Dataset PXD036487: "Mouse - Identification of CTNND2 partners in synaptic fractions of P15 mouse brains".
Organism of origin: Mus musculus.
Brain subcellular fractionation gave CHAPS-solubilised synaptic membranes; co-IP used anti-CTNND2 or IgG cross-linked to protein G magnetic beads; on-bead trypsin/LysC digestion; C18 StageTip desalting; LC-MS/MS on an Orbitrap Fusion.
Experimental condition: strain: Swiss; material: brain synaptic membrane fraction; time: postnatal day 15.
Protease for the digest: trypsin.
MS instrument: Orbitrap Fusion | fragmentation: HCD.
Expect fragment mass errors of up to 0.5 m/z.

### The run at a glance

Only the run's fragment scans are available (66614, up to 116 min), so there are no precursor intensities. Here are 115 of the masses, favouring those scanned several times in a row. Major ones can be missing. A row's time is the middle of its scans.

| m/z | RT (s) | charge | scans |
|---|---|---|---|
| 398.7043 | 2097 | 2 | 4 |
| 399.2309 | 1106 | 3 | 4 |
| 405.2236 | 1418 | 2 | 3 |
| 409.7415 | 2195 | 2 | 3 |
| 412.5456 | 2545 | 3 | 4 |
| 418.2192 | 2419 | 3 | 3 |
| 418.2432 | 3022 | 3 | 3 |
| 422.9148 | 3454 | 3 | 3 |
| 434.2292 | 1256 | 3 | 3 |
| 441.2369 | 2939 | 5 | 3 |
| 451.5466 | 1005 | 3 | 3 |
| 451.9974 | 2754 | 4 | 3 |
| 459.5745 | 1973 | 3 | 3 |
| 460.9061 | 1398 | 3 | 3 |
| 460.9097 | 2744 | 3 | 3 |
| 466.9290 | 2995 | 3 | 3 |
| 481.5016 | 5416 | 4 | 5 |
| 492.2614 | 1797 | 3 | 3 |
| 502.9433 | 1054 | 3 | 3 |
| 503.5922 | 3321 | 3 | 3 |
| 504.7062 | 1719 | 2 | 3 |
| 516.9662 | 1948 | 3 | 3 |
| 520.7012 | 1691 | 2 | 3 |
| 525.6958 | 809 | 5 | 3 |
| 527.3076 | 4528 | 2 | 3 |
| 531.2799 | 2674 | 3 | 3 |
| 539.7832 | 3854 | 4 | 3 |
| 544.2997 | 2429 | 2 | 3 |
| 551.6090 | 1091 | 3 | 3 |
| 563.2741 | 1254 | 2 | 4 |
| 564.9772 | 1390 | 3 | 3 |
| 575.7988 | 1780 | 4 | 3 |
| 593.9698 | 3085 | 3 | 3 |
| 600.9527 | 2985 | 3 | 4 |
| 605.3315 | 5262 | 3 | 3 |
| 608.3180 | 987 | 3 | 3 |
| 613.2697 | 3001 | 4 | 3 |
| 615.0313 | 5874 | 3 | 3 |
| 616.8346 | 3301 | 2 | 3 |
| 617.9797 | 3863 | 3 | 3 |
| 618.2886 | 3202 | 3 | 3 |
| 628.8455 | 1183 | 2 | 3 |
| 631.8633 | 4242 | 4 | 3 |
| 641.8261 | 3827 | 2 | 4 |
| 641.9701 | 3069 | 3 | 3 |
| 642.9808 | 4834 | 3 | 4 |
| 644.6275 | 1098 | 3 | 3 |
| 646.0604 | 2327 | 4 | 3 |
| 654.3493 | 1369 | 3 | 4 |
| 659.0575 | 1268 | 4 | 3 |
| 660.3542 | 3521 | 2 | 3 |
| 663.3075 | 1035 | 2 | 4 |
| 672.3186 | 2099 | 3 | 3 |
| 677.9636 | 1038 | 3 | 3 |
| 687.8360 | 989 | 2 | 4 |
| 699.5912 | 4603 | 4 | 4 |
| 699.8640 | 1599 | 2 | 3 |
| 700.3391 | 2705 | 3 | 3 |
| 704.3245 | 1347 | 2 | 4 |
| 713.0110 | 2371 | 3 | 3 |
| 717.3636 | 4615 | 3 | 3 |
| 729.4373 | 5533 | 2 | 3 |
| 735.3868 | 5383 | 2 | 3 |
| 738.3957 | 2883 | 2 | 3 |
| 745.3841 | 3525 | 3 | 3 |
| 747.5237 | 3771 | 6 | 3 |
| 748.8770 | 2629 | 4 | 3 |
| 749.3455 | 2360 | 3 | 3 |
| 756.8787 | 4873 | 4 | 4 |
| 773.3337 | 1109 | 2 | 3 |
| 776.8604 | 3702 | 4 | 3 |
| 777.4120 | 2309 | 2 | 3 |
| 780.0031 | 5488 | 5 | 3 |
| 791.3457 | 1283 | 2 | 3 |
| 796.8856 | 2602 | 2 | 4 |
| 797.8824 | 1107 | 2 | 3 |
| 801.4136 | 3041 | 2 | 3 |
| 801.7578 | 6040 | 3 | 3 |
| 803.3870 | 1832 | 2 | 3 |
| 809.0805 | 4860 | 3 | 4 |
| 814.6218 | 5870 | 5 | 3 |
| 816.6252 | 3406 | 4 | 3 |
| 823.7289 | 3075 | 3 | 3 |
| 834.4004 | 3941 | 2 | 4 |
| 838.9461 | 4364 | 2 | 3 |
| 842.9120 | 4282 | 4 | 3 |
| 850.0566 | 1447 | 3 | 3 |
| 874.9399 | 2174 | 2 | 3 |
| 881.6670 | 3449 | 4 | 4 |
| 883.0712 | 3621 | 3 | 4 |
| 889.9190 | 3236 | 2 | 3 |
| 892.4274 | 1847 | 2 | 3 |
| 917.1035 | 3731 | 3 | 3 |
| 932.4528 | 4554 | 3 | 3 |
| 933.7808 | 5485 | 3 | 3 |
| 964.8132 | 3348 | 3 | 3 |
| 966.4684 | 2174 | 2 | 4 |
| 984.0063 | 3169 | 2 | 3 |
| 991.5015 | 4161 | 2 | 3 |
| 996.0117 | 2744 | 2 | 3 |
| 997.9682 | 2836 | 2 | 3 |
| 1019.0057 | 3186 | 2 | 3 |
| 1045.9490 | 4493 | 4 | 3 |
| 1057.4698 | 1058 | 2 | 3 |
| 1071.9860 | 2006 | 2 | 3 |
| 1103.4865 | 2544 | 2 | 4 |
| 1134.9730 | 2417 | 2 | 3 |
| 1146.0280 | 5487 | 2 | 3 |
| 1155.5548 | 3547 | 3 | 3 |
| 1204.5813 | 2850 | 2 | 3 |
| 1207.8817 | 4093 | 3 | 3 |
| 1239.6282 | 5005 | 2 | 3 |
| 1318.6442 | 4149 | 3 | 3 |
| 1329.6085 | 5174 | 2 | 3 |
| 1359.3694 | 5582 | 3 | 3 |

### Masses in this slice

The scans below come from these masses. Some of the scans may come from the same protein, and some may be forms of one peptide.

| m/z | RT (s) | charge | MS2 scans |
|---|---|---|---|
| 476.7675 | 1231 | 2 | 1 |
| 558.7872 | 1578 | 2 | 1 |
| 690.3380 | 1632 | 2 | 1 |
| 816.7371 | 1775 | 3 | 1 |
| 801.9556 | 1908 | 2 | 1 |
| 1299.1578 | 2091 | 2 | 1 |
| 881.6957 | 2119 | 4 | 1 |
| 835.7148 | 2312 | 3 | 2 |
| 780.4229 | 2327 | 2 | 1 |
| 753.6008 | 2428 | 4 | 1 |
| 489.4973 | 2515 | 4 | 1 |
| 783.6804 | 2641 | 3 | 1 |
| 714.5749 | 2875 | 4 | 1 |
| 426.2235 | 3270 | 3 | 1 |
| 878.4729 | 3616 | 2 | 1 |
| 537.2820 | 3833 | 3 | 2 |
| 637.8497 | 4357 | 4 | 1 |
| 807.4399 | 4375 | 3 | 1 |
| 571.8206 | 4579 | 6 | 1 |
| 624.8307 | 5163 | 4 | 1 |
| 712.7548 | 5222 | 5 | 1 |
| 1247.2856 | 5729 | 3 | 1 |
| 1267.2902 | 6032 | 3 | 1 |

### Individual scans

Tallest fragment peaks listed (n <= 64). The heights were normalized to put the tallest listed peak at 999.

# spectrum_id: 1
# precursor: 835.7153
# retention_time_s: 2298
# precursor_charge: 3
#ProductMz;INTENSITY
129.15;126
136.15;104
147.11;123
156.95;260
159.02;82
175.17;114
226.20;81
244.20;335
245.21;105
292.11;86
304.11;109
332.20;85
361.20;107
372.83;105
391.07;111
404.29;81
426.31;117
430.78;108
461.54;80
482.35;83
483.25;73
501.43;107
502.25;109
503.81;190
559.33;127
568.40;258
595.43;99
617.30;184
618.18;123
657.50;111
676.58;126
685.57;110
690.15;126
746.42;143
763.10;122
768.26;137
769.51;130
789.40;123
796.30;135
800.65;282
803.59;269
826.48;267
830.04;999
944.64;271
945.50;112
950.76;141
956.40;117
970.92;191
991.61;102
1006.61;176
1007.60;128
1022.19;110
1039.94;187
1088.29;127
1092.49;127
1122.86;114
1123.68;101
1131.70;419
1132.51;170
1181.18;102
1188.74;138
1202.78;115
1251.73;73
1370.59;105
Fragment ions:
a(1) or y(1)-H2O: 129.15
Y immonium: 136.15
y(1): 147.11
y(2)-H2O: 226.20
y(2): 244.20
b(2): 304.11
b(6)++: 391.07
b(7)++: 426.31
b(4): 502.25
y(9)++: 503.81
y(10)++: 568.40
b(5): 617.30
p-H2O+++: 830.04
y(9): 1006.61
y(9) isotope: 1007.60
b(18)-H2O++: 1022.19
b(19)++: 1088.29
b(20)++: 1131.70
b(12): 1370.59
Candidate: RFPTDYASTSEDEFGSNRNSPK (99%)
From: Centrosomal protein of 170 kDa (Cep170, Q6A065)

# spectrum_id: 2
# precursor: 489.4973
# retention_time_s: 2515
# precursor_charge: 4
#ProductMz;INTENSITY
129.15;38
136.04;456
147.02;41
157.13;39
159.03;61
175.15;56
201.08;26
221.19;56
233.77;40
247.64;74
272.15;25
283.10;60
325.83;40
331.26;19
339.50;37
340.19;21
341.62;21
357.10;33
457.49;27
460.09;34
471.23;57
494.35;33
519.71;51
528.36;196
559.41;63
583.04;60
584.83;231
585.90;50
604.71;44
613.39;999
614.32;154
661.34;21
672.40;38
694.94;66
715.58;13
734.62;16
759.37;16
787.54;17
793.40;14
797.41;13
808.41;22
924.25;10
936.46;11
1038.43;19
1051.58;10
Fragment ions:
a(1): 129.15
y(1)-H2O: 157.13
y(1): 175.15
b(4)++: 247.64
y(2)-H2O: 272.15
b(5)++: 283.10
b(3): 357.10
b(4): 494.35
y(9)++: 583.04
y(6): 808.41
y(7): 936.46
Candidate: REAHAILPMQFHSFDR (90%)
From: Neurobeachin (Nbea, Q9EPN1)

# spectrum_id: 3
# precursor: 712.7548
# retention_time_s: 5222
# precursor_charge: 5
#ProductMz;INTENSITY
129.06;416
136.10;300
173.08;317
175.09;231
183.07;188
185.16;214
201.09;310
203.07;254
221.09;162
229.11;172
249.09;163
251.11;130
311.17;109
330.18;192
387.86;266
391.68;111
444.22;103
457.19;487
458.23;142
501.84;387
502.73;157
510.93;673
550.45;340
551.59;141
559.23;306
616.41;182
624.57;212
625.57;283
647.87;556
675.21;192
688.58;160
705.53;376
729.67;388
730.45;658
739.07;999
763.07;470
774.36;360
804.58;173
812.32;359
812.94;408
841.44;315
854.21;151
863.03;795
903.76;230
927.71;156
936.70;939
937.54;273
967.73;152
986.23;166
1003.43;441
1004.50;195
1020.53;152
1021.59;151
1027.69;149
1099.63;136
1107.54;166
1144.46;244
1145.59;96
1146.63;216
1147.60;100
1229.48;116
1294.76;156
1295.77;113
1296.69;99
Fragment ions:
y(3): 387.86
y(4): 501.84
y(4) isotope: 502.73
b(10)++: 510.93
b(11)++: 559.23
b(12)++ or y(16)+++: 624.57
y(11)++: 647.87
y(14)++: 812.32
y(7) or y(22)-H2O+++: 841.44
y(16)++: 936.70
y(17)++: 986.23
y(19)++: 1099.63
y(31)+++: 1144.46
Candidate: QAGPSAHQENPMLDLVFTVDDPVAWHAMNLKK (99%)
From: Phosphatidate cytidylyltransferase, mitochondrial (Tamm41, Q3TUH1)

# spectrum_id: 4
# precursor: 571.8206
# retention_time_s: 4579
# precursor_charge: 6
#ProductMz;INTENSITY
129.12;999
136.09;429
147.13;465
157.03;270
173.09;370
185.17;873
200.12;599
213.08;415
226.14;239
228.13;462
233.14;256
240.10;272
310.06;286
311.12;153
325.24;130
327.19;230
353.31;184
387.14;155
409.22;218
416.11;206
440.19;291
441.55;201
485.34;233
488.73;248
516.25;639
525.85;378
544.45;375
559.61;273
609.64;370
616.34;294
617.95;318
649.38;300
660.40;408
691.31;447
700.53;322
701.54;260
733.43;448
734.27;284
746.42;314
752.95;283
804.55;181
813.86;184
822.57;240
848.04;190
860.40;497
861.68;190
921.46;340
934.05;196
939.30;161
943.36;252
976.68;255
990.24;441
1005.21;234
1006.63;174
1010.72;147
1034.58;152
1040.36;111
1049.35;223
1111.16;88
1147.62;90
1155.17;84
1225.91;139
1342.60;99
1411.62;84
Fragment ions:
y(1)-H2O: 129.12
Y immonium: 136.09
y(1): 147.13
a(2): 185.17
b(2): 213.08
y(2): 310.06
b(3): 327.19
y(3): 409.22
b(4): 440.19
y(8)++: 488.73
b(6)-H2O: 649.38
y(6): 733.43
b(22)+++ or b(8)-H2O: 860.40
y(16)++ or y(8): 976.68
b(17)++: 1005.21
b(26)+++ or a(10): 1006.63
b(10): 1034.58
b(21)++: 1225.91
Candidate: VLNIVKPNVGHFRELYESILQKDPQVVYK (90%)
From: Phosphatidate cytidylyltransferase, mitochondrial (Tamm41, Q3TUH1)

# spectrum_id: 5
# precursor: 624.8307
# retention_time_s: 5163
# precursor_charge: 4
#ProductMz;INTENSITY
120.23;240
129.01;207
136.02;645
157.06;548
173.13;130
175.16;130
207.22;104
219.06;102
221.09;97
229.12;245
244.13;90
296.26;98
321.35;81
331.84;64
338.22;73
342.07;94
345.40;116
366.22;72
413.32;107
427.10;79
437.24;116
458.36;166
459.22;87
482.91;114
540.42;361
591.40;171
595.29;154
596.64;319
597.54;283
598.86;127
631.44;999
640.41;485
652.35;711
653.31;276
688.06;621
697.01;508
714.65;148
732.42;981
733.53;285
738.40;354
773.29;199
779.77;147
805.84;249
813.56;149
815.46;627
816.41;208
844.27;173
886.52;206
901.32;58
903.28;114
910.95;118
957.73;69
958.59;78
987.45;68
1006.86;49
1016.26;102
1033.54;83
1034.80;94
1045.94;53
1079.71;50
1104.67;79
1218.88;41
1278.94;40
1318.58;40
Fragment ions:
F immonium: 120.23
Y immonium: 136.02
y(1)-H2O: 157.06
y(1): 175.16
b(5)++: 296.26
y(2): 338.22
b(3)-NH3: 366.22
y(3): 437.24
b(8)++: 482.91
b(9)++: 540.42
b(5): 591.40
y(5): 595.29
b(11)-H2O++: 631.44
b(11)++: 640.41
y(6): 652.35
y(6) isotope: 653.31
b(12)++: 697.01
b(13)++: 732.42
b(6): 738.40
b(14)++: 805.84
y(7): 815.46
y(7) isotope: 816.41
y(8): 886.52
y(9): 1033.54
b(9): 1079.71
y(10): 1104.67
Candidate: RILAHFPEDLSLAFAYGSAVYR (99%)
From: Phosphatidate cytidylyltransferase, mitochondrial (Tamm41, Q3TUH1)

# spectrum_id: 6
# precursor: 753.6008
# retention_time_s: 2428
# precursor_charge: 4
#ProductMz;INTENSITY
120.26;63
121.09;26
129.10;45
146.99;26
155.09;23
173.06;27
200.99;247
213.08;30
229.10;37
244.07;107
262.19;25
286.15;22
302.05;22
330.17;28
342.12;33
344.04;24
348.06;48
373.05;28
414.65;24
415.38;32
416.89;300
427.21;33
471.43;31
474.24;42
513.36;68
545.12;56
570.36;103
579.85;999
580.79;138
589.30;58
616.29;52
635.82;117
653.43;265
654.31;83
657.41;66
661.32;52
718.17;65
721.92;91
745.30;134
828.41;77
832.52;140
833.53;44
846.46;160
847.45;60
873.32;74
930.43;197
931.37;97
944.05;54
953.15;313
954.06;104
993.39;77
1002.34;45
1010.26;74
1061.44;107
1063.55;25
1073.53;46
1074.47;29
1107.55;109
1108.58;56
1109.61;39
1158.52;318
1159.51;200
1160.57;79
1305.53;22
Fragment ions:
y(1): 146.99
y(2): 244.07
y(7)++: 416.89
y(8)++: 474.24
b(5): 545.12
b(6): 616.29
y(16)+++: 635.82
y(11)++: 653.43
b(7): 745.30
b(8)-H2O: 828.41
y(7): 832.52
y(7) isotope: 833.53
b(8): 846.46
b(8) isotope: 847.45
y(8)-NH3: 930.43
y(8)-NH3 isotope: 931.37
y(16)++: 953.15
b(9): 993.39
y(17)++: 1010.26
y(9): 1061.44
b(10): 1107.55
b(10) isotope: 1108.58
y(10)-H2O: 1158.52
y(10)-H2O isotope: 1159.51
y(11): 1305.53
Candidate: RVSVCAETFNPDEEEEDNDPRVVHPK (99%)
From: cAMP-dependent protein kinase type II-alpha regulatory subunit (Prkar2a, P12367)

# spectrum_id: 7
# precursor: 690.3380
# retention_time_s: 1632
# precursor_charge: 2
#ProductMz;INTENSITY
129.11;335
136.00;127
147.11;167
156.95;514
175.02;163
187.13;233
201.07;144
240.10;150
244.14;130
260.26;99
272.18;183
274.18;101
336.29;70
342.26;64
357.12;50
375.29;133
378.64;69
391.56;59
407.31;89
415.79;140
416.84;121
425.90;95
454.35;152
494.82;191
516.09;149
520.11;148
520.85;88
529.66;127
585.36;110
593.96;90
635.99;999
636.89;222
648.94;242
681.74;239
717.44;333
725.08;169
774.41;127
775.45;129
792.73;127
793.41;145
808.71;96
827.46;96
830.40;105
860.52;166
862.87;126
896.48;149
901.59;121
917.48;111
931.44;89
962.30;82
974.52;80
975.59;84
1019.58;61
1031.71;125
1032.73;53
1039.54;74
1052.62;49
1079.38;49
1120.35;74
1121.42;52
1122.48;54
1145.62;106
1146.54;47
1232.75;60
Fragment ions:
y(1)-H2O: 129.11
y(1): 147.11
b(2)-H2O: 240.10
y(2): 260.26
y(3)-H2O: 357.12
y(3): 375.29
b(4): 520.11
y(8): 860.52
b(8)-NH3: 917.48
y(9): 975.59
b(10): 1120.35
b(10) isotope: 1121.42
y(10): 1122.48
Candidate: KEFDSPETADLK (99%)
From: RCC1 and BTB domain-containing protein 1 (Rcbtb1, A0A0R4J025)

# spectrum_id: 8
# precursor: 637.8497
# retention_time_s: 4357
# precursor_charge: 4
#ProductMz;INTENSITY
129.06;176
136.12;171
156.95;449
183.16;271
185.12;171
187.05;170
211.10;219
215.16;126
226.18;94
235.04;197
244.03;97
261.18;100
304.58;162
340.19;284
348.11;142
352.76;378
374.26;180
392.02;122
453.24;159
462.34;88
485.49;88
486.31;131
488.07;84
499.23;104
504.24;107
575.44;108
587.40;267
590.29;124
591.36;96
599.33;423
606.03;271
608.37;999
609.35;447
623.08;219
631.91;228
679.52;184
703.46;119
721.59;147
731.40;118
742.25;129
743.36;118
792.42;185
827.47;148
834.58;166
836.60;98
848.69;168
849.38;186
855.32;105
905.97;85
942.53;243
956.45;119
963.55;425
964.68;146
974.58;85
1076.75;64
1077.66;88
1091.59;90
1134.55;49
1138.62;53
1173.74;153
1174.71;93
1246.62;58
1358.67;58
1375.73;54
Fragment ions:
y(1)-H2O: 129.06
y(2): 261.18
y(3): 374.26
b(9)++: 488.07
b(5)-NH3: 504.24
y(10)++: 587.40
y(5)-H2O: 590.29
y(5): 608.37
y(5) isotope: 609.35
b(12)++: 631.91
b(13)-H2O++: 679.52
y(6)-H2O: 703.46
y(6): 721.59
b(7)-H2O: 731.40
y(7): 834.58
y(15)++: 836.60
b(9)-H2O: 956.45
y(8): 963.55
y(8) isotope: 964.68
b(9): 974.58
y(9): 1076.75
y(20)++: 1138.62
y(10): 1173.74
y(10) isotope: 1174.71
b(13)-NH3: 1358.67
b(13): 1375.73
Candidate: QGSFTIDKPSSNIPIELIPHINK (99%)
From: Centrosomal protein of 170 kDa (Cep170, Q6A065)

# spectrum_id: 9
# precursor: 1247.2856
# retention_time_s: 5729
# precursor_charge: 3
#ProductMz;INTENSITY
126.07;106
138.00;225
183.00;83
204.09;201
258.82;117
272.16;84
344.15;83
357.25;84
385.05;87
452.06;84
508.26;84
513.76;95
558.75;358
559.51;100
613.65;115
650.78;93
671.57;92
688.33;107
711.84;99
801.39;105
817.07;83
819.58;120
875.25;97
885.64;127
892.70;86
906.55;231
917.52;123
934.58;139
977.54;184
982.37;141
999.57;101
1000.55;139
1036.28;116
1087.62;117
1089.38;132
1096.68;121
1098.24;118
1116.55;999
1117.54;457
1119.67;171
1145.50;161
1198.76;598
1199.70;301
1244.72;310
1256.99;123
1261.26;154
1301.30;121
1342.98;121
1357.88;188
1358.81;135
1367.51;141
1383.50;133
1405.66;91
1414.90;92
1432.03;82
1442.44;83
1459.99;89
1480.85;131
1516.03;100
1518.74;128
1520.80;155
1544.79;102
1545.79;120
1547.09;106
Fragment ions:
y(10)++: 558.75
y(6): 688.33
b(15)++ or y(7)-H2O: 801.39
y(7): 819.58
y(8): 906.55
y(10): 1116.55
y(10) isotope: 1117.54
y(11): 1244.72
y(12): 1357.88
y(12) isotope: 1358.81
y(13): 1520.80
b(14): 1544.79
b(14) isotope: 1545.79
Candidate: ISIESACEKQVQEVGLDGTETYLQPLSMSQNLAR via the M+2 peak (90%)
From: Mediator of RNA polymerase II transcription subunit 17 (Med17, Q8VCD5)

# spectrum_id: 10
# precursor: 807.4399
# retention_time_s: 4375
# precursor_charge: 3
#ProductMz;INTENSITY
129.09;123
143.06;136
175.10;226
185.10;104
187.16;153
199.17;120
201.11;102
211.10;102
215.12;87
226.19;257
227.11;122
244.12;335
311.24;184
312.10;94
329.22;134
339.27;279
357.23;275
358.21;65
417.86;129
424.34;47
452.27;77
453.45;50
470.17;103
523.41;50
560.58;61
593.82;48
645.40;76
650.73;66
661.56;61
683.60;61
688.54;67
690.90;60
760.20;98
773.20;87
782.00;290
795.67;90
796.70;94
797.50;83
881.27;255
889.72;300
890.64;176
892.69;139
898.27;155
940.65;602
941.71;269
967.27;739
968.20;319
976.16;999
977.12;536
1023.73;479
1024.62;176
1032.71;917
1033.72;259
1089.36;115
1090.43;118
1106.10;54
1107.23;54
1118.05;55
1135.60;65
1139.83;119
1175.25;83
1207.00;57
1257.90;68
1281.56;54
Fragment ions:
b(2): 143.06
y(1): 175.10
b(3)-H2O: 226.19
b(3): 244.12
a(4): 329.22
b(4)-H2O: 339.27
b(4): 357.23
b(4) isotope: 358.21
y(6)++: 417.86
b(5)-H2O: 452.27
b(5): 470.17
b(6)-H2O: 523.41
y(9)++: 560.58
y(15)+++: 593.82
y(20)+++: 760.20
y(13)++: 782.00
y(15)++: 889.72
y(16)++: 940.65
y(17)-H2O++: 967.27
y(17)++: 976.16
y(18)-H2O++: 1023.73
y(18)++: 1032.71
y(19)++: 1089.36
y(20)++: 1139.83
y(21)++: 1175.25
Candidate: AATIIATSEGSLWGLDRVTFRR (99%)
From: cAMP-dependent protein kinase type II-alpha regulatory subunit (Prkar2a, P12367)

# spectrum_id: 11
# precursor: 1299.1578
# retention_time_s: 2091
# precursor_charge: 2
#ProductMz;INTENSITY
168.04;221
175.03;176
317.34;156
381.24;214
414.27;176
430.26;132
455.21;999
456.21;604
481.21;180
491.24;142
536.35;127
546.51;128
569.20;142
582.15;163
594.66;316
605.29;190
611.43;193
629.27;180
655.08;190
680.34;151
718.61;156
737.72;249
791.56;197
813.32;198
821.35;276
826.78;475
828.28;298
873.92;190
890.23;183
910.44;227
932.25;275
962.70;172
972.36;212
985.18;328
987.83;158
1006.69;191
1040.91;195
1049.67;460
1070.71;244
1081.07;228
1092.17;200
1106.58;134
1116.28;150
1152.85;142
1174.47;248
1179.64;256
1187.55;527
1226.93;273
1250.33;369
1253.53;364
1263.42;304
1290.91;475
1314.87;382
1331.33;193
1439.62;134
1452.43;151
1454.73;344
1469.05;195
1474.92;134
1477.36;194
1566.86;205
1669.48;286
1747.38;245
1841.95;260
Fragment ions: none made
Candidate: no confident match

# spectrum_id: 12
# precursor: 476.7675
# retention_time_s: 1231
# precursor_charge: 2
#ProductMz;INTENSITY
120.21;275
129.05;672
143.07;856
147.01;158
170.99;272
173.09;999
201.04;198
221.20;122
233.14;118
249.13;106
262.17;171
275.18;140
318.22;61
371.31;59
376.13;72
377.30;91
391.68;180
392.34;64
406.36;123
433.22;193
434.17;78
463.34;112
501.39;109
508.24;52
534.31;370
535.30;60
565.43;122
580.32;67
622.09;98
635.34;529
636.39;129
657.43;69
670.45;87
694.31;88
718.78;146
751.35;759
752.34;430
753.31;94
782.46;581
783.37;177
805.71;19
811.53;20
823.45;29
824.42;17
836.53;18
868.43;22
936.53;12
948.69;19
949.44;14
Fragment ions:
F immonium: 120.21
y(1)-H2O: 129.05
a(2): 143.07
y(1): 147.01
b(2): 170.99
y(2): 275.18
b(3): 318.22
y(7)++: 391.68
y(3): 406.36
y(4): 463.34
y(5): 534.31
y(5) isotope: 535.30
y(6): 635.34
y(6) isotope: 636.39
y(7): 782.46
y(7) isotope: 783.37
Candidate: GLFTAGMKK (99%)
From: Phosphatidate cytidylyltransferase, mitochondrial (Tamm41, Q3TUH1)

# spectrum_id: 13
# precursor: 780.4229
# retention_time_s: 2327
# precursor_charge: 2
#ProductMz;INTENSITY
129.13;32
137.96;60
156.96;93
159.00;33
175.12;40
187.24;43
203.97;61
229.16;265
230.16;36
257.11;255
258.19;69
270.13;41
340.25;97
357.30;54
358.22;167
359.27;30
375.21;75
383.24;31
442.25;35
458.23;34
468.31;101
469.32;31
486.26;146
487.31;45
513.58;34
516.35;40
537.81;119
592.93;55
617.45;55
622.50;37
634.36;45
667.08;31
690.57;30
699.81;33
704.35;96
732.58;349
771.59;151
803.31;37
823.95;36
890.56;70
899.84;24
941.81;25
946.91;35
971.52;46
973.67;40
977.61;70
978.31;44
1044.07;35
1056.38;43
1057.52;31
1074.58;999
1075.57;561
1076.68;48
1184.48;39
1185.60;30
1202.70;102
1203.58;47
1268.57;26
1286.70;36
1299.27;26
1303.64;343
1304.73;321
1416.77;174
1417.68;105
Fragment ions:
y(1)-H2O: 129.13
y(3)-H2O: 340.25
y(3): 358.22
y(3) isotope: 359.27
y(4)-H2O: 468.31
y(4) or b(4)-H2O: 486.26
b(9)++: 537.81
p-H2O++: 771.59
b(8): 971.52
b(9): 1074.58
b(9) isotope: 1075.57
b(10): 1202.70
b(10) isotope: 1203.58
Candidate: LM(+15.99)DKVVRLCQNPK (65%)
From: E3 ubiquitin-protein ligase CBL-B (Cblb, Q3TTA7) (or a close relative), if the peptide is right

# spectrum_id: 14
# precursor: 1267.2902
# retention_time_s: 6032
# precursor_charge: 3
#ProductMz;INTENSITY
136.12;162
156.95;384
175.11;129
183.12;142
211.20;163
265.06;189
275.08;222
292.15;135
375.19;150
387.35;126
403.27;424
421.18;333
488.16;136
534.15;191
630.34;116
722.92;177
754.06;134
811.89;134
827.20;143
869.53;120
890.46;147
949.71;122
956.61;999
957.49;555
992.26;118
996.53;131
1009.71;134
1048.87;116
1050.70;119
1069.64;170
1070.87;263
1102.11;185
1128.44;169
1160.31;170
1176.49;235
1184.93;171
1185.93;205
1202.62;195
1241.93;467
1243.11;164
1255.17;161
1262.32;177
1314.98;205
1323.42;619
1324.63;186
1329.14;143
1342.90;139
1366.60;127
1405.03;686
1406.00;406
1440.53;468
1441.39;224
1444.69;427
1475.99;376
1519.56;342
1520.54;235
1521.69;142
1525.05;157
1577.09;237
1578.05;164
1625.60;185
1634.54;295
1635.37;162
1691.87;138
Fragment ions:
Y immonium: 136.12
y(1)-H2O: 156.95
y(1): 175.11
a(2): 265.06
b(2)-H2O: 275.08
y(3): 387.35
b(3)-H2O: 403.27
b(3): 421.18
b(4): 534.15
y(5): 630.34
y(8) or y(16)++: 956.61
b(9): 992.26
y(9): 1069.64
y(19)++: 1128.44
y(20)++: 1184.93
y(21)++: 1241.93
y(22)++: 1323.42
b(23)++: 1366.60
y(23)++: 1405.03
y(24)++: 1440.53
y(25)++: 1475.99
y(26)++: 1519.56
y(27)++ or b(27)-H2O++: 1577.09
Candidate: EYQLNDSAAYYLNDLDRIAQPNYIPTQQDVLR (99%)
From: Guanine nucleotide-binding protein G(i) subunit alpha-1 (Gnai1, B2RSH2)

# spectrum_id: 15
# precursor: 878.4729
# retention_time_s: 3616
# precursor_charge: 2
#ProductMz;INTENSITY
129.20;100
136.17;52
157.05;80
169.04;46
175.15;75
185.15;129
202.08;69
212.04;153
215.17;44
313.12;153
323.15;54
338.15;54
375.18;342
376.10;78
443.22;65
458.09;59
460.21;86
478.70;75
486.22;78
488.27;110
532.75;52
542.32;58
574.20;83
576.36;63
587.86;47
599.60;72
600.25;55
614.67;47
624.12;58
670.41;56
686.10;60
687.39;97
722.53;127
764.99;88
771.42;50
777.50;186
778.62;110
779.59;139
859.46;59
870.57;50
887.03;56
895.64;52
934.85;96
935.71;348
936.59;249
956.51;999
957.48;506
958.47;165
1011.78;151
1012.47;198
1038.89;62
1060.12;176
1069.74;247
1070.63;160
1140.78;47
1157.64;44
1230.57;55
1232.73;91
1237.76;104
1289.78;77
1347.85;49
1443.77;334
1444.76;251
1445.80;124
Fragment ions:
Y immonium: 136.17
y(1): 175.15
b(2): 185.15
b(3): 313.12
y(8)++: 478.70
b(6)-NH3: 670.41
b(6): 687.39
y(12)++: 722.53
y(13)-H2O++: 777.50
y(7): 859.46
y(8): 956.51
y(8) isotope: 957.48
y(9): 1069.74
y(9) isotope: 1070.63
y(10): 1232.73
y(12): 1443.77
y(12) isotope: 1444.76
Candidate: IAQPNYIPTQQDVLR (99%)
From: Guanine nucleotide-binding protein G(i) subunit alpha-1 (Gnai1, B2RSH2)

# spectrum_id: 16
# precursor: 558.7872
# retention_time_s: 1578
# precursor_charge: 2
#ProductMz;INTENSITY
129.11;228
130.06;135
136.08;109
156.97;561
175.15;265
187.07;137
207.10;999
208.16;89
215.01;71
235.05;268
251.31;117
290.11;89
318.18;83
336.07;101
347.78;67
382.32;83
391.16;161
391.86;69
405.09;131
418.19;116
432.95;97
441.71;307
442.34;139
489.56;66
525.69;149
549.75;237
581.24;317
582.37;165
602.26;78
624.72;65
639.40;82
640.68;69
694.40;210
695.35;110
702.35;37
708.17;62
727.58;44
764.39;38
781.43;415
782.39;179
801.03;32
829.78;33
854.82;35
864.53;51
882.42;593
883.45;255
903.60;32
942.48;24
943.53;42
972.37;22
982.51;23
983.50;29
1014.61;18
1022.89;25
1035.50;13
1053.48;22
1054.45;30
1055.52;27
Fragment ions:
Y immonium: 136.08
y(1)-H2O: 156.97
y(1): 175.15
a(2): 207.10
b(2): 235.05
y(2): 290.11
b(3)-H2O: 318.18
b(3): 336.07
y(5)++: 347.78
y(6)-H2O++: 382.32
y(6)++: 391.16
b(4)-H2O: 405.09
y(3): 418.19
y(7)++: 441.71
p-H2O++: 549.75
y(4): 581.24
y(5): 694.40
y(5) isotope: 695.35
y(6)-NH3: 764.39
y(6): 781.43
y(6) isotope: 782.39
y(7)-H2O: 864.53
y(7): 882.42
y(7) isotope: 883.45
b(8): 942.48
Candidate: SFTSLYKDR (99%)
From: Centrosomal protein of 170 kDa (Cep170, Q6A065)

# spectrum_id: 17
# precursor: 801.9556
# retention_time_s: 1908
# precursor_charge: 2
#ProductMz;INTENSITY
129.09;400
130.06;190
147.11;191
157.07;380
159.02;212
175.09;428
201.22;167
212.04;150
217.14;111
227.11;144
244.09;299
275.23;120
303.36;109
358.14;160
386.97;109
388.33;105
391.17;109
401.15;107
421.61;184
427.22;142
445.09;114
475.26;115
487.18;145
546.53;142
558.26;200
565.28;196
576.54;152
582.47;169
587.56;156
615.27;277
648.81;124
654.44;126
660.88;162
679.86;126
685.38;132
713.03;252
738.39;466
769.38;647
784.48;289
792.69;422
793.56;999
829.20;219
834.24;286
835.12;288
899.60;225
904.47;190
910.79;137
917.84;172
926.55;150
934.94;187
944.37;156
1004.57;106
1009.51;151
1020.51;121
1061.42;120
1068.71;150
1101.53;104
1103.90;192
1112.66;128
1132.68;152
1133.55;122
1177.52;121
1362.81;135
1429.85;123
Fragment ions:
y(1)-H2O: 129.09
y(1): 147.11
b(2)-H2O: 212.04
y(2): 275.23
y(3): 388.33
y(4): 475.26
y(5): 576.54
b(5)-H2O: 582.47
y(13)++: 738.39
p-H2O++: 792.69
y(8): 904.47
b(9)-H2O: 1009.51
y(10): 1132.68
y(10) isotope: 1133.55
Candidate: QTLKEVQTVTSIQK (99%)
From: Ribosome quality control complex subunit NEMF (Nemf, Q8CCP0)

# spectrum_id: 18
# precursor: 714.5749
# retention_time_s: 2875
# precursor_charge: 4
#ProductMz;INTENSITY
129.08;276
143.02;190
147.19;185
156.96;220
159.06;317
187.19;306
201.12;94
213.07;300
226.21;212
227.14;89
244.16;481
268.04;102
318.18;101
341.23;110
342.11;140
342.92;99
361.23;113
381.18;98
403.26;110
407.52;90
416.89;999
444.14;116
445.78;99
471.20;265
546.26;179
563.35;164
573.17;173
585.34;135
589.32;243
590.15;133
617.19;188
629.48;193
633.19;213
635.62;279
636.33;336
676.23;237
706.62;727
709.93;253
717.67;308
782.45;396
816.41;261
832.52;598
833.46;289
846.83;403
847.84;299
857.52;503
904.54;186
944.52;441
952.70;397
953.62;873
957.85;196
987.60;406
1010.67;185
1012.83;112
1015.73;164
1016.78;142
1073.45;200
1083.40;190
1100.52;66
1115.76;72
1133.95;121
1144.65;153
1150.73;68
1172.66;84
Against scan 6, the neutral mass is about 156.10 Da lighter. Recurring here: that scan's y(1), y(2), y(7), y(7)++ and y(16)++. Moved by the same mass: scan 6's b(7) to 589.32 (b(6) here).
Fragment ions:
y(1)-H2O: 129.08
y(1): 147.19
a(2): 159.06
b(2): 187.19
y(2)-H2O: 226.21
y(2): 244.16
a(4): 361.23
y(3): 381.18
y(7)++: 416.89
b(6): 589.32
y(12)++ or y(6)-H2O: 717.67
y(13)++: 782.45
y(7): 832.52
y(7) isotope: 833.46
y(14)++: 846.83
y(22)+++: 857.52
y(15)++: 904.54
y(16)++: 952.70
b(18)++: 1012.83
y(18)++: 1083.40
y(19)++: 1133.95
Candidate: VSVCAETFNPDEEEEDNDPRVVHPK (99%)
From: cAMP-dependent protein kinase type II-alpha regulatory subunit (Prkar2a, P12367)

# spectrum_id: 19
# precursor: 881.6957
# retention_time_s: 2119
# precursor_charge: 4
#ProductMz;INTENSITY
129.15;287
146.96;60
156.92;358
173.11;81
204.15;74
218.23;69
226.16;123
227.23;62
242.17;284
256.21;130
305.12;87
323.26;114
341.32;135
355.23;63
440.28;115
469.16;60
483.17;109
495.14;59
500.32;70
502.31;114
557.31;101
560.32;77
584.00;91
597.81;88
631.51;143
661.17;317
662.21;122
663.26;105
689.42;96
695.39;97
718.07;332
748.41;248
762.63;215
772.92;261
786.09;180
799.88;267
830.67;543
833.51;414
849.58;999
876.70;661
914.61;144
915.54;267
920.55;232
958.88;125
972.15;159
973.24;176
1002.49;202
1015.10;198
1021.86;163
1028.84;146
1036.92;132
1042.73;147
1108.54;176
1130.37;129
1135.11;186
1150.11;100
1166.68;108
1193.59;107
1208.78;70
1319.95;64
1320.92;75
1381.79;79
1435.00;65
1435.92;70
Fragment ions:
y(1)-H2O: 129.15
y(1): 146.96
y(2): 218.23
b(2): 242.17
b(3)-H2O: 323.26
b(3): 341.32
b(8)++: 469.16
y(5): 560.32
y(6): 661.17
y(6) isotope: 662.21
b(6): 695.39
b(13)++: 718.07
y(7): 748.41
b(15)++: 830.67
y(8): 849.58
b(17)++: 914.61
y(9): 920.55
b(19)++: 1015.10
y(11): 1108.54
y(24)-H2O++: 1193.59
b(23)++: 1208.78
b(13): 1435.00
b(13) isotope: 1435.92
Candidate: IKVPEQIKPSVSQPQPANSDNGTSTATSTNNNAK (99%)
From: Trinucleotide repeat-containing gene 6A protein (Tnrc6a, Q3UHK8)

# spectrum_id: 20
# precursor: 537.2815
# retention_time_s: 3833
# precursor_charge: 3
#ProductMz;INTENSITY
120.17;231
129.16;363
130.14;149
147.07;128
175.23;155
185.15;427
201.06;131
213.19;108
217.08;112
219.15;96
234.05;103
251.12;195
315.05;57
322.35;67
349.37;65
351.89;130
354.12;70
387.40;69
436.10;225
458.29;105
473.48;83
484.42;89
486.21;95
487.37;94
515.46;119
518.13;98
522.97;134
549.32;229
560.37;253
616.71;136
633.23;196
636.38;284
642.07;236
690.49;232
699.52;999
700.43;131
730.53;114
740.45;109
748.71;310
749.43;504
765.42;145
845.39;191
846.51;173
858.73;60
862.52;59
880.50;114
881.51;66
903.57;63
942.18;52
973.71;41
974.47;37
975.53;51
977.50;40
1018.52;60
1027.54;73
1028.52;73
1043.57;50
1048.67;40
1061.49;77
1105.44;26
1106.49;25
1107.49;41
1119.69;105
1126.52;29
Fragment ions:
F immonium: 120.17
y(1): 175.23
a(2): 185.15
b(2): 213.19
y(2): 322.35
y(3): 436.10
b(4): 484.42
y(4): 549.32
y(5): 636.38
y(10)++: 642.07
y(11)-H2O++: 690.49
y(11)++: 699.52
b(6): 730.53
y(12)++: 748.71
y(6): 765.42
b(7): 845.39
y(7)-H2O: 862.52
y(7): 880.50
y(7) isotope: 881.51
y(8): 1027.54
b(9)-H2O: 1043.57
b(9): 1061.49
y(9): 1126.52
Candidate: LVDRVFDESLNFR (99%)
From: Centrosomal protein of 170 kDa (Cep170, Q6A065)

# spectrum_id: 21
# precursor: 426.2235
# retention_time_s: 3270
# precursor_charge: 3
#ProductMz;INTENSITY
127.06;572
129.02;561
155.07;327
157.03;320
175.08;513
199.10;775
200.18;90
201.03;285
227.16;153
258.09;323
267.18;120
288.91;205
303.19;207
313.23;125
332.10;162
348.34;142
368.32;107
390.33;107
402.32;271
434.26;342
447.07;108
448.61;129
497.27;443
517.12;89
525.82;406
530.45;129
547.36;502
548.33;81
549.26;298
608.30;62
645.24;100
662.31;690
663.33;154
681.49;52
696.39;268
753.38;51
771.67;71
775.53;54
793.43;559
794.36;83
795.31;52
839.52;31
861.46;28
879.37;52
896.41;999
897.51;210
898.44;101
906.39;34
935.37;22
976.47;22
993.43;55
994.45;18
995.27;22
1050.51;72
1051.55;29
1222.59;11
Fragment ions:
y(1)-H2O: 157.03
y(1): 175.08
a(2): 199.10
b(2): 227.16
b(3)-NH3: 267.18
y(2): 303.19
y(8)+++ or y(5)++: 332.10
y(3): 434.26
y(7)++: 448.61
y(8)++: 497.27
y(9)++: 525.82
y(4): 547.36
y(4) isotope: 548.33
y(5): 662.31
y(5) isotope: 663.33
y(6): 793.43
y(6) isotope: 794.36
y(7)-NH3: 879.37
y(7): 896.41
y(7) isotope: 897.51
y(8)-NH3: 976.47
y(8): 993.43
y(8) isotope: 994.45
y(9): 1050.51
y(9) isotope: 1051.55
Candidate: LLGPCMDIMKR (99%)
From: cAMP-dependent protein kinase type II-alpha regulatory subunit (Prkar2a, P12367)

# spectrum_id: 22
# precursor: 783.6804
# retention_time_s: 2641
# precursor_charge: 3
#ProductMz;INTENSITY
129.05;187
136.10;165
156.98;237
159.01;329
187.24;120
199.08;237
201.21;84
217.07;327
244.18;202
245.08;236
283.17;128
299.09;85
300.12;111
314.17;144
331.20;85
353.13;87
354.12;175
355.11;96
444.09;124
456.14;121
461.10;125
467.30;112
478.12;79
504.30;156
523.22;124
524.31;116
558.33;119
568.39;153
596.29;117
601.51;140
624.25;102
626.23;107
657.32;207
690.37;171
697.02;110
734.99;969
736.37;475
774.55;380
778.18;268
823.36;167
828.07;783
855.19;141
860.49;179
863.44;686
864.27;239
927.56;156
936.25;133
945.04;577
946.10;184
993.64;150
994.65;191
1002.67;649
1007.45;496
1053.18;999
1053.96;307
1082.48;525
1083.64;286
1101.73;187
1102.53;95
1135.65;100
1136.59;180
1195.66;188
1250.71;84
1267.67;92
Relative to scan 1, this peptide measures about 156.10 Da lighter. The peaks in common include that scan's y(2) and y(10)++. Moved by the same mass: that scan's b(5) to 461.10 (b(4) here).
Fragment ions:
y(1)-H2O: 129.05
Y immonium: 136.10
a(2): 217.07
y(2): 244.18
b(2): 245.08
y(3)-NH3: 314.17
y(3): 331.20
b(4): 461.10
y(10)++: 568.39
a(5): 596.29
y(5): 601.51
b(5): 624.25
y(11)++: 626.23
y(12)++: 690.37
y(20)+++: 734.99
b(14)++: 774.55
y(15)++: 828.07
y(16)++: 863.44
y(17)++: 945.04
y(18)++: 1002.67
y(19)++: 1053.18
y(20)++: 1101.73
y(10): 1135.65
y(11): 1250.71
Candidate: FPTDYASTSEDEFGSNRNSPK (99%)
From: Centrosomal protein of 170 kDa (Cep170, Q6A065)

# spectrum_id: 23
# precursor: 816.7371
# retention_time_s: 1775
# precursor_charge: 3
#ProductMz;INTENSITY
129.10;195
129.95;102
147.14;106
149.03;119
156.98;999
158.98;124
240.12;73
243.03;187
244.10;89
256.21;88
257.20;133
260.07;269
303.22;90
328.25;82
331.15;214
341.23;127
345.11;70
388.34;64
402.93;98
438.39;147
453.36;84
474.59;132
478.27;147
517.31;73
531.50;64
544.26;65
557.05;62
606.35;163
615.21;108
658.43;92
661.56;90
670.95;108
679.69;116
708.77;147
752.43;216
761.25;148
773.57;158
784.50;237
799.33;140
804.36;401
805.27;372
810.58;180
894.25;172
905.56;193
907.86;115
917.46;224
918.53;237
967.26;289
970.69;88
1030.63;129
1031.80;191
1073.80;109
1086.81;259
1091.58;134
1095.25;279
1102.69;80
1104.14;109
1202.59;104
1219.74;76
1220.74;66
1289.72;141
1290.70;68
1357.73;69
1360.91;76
Fragment ions:
y(1)-H2O: 129.10
y(1): 147.14
W immonium: 158.98
y(4)++: 240.12
b(2)-NH3: 243.03
b(2): 260.07
y(3): 331.15
b(3): 388.34
y(7)++: 402.93
y(8)++: 453.36
y(4): 478.27
y(5): 606.35
b(10)++: 615.21
b(11)++: 679.69
y(7): 804.36
y(8): 905.56
y(16)++: 967.26
y(9): 1091.58
y(18)++: 1095.25
y(10)-NH3: 1202.59
y(10): 1219.74
y(10) isotope: 1220.74
y(11): 1290.70
b(11): 1357.73
Candidate: MQQQEQKEQAQWTPTKFPSK (99%)
From: Centrosomal protein of 170 kDa (Cep170, Q6A065)

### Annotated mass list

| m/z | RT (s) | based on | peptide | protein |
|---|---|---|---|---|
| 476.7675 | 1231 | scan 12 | GLFTAGMKK | Tamm41 |
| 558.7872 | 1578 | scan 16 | SFTSLYKDR | Cep170 |
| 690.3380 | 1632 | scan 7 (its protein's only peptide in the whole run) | KEFDSPETADLK | Rcbtb1 (rests on one peptide) |
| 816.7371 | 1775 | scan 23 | MQQQEQKEQAQWTPTKFPSK | Cep170 |
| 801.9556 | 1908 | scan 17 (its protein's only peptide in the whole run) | QTLKEVQTVTSIQK | Nemf (rests on one peptide) |
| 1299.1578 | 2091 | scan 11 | no label | - |
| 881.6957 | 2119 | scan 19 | IKVPEQIKPSVSQPQPANSDNGTSTATSTNNNAK | Tnrc6a |
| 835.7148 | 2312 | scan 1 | RFPTDYASTSEDEFGSNRNSPK | Cep170 |
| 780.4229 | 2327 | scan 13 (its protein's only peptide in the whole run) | LM(+15.99)DKVVRLCQNPK (uncertain) | Cblb (or a close relative), if the peptide is right (rests on one peptide) |
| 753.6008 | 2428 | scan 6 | RVSVCAETFNPDEEEEDNDPRVVHPK | Prkar2a |
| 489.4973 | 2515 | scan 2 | REAHAILPMQFHSFDR | Nbea |
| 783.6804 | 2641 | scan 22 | FPTDYASTSEDEFGSNRNSPK | Cep170 |
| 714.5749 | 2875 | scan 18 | VSVCAETFNPDEEEEDNDPRVVHPK | Prkar2a |
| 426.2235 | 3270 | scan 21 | LLGPCMDIMKR | Prkar2a |
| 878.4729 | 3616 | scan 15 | IAQPNYIPTQQDVLR | Gnai1 |
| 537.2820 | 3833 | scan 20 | LVDRVFDESLNFR | Cep170 |
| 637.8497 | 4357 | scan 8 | QGSFTIDKPSSNIPIELIPHINK | Cep170 |
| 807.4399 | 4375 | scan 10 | AATIIATSEGSLWGLDRVTFRR | Prkar2a |
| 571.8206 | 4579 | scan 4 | VLNIVKPNVGHFRELYESILQKDPQVVYK | Tamm41 |
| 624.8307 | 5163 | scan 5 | RILAHFPEDLSLAFAYGSAVYR | Tamm41 |
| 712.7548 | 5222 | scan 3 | QAGPSAHQENPMLDLVFTVDDPVAWHAMNLKK | Tamm41 |
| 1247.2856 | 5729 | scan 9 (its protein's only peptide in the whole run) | ISIESACEKQVQEVGLDGTETYLQPLSMSQNLAR via the M+2 peak | Med17 (rests on one peptide) |
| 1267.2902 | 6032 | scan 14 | EYQLNDSAAYYLNDLDRIAQPNYIPTQQDVLR | Gnai1 |

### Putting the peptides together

- Scans 1, 8, 16, 20, 22 and 23: 6 peptides of Centrosomal protein of 170 kDa (Cep170, Q6A065). These scans cover residues 740-759, 827-849, 950-958, 1222-1243 and 1354-1366 of its 1588 residues.
- Scans 3, 4, 5 and 12: 4 peptides of Phosphatidate cytidylyltransferase, mitochondrial (Tamm41, Q3TUH1). These scans cover residues 15-68, 201-229 and 308-316 of its 337 residues.
- Scans 6, 10, 18 and 21: 4 peptides of cAMP-dependent protein kinase type II-alpha regulatory subunit (Prkar2a, P12367). These scans cover residues 94-119, 215-236 and 367-377 of its 401 residues.
- Scans 14 and 15: 2 peptides of Guanine nucleotide-binding protein G(i) subunit alpha-1 (Gnai1, B2RSH2). These scans cover residues 145-176 of its 354 residues.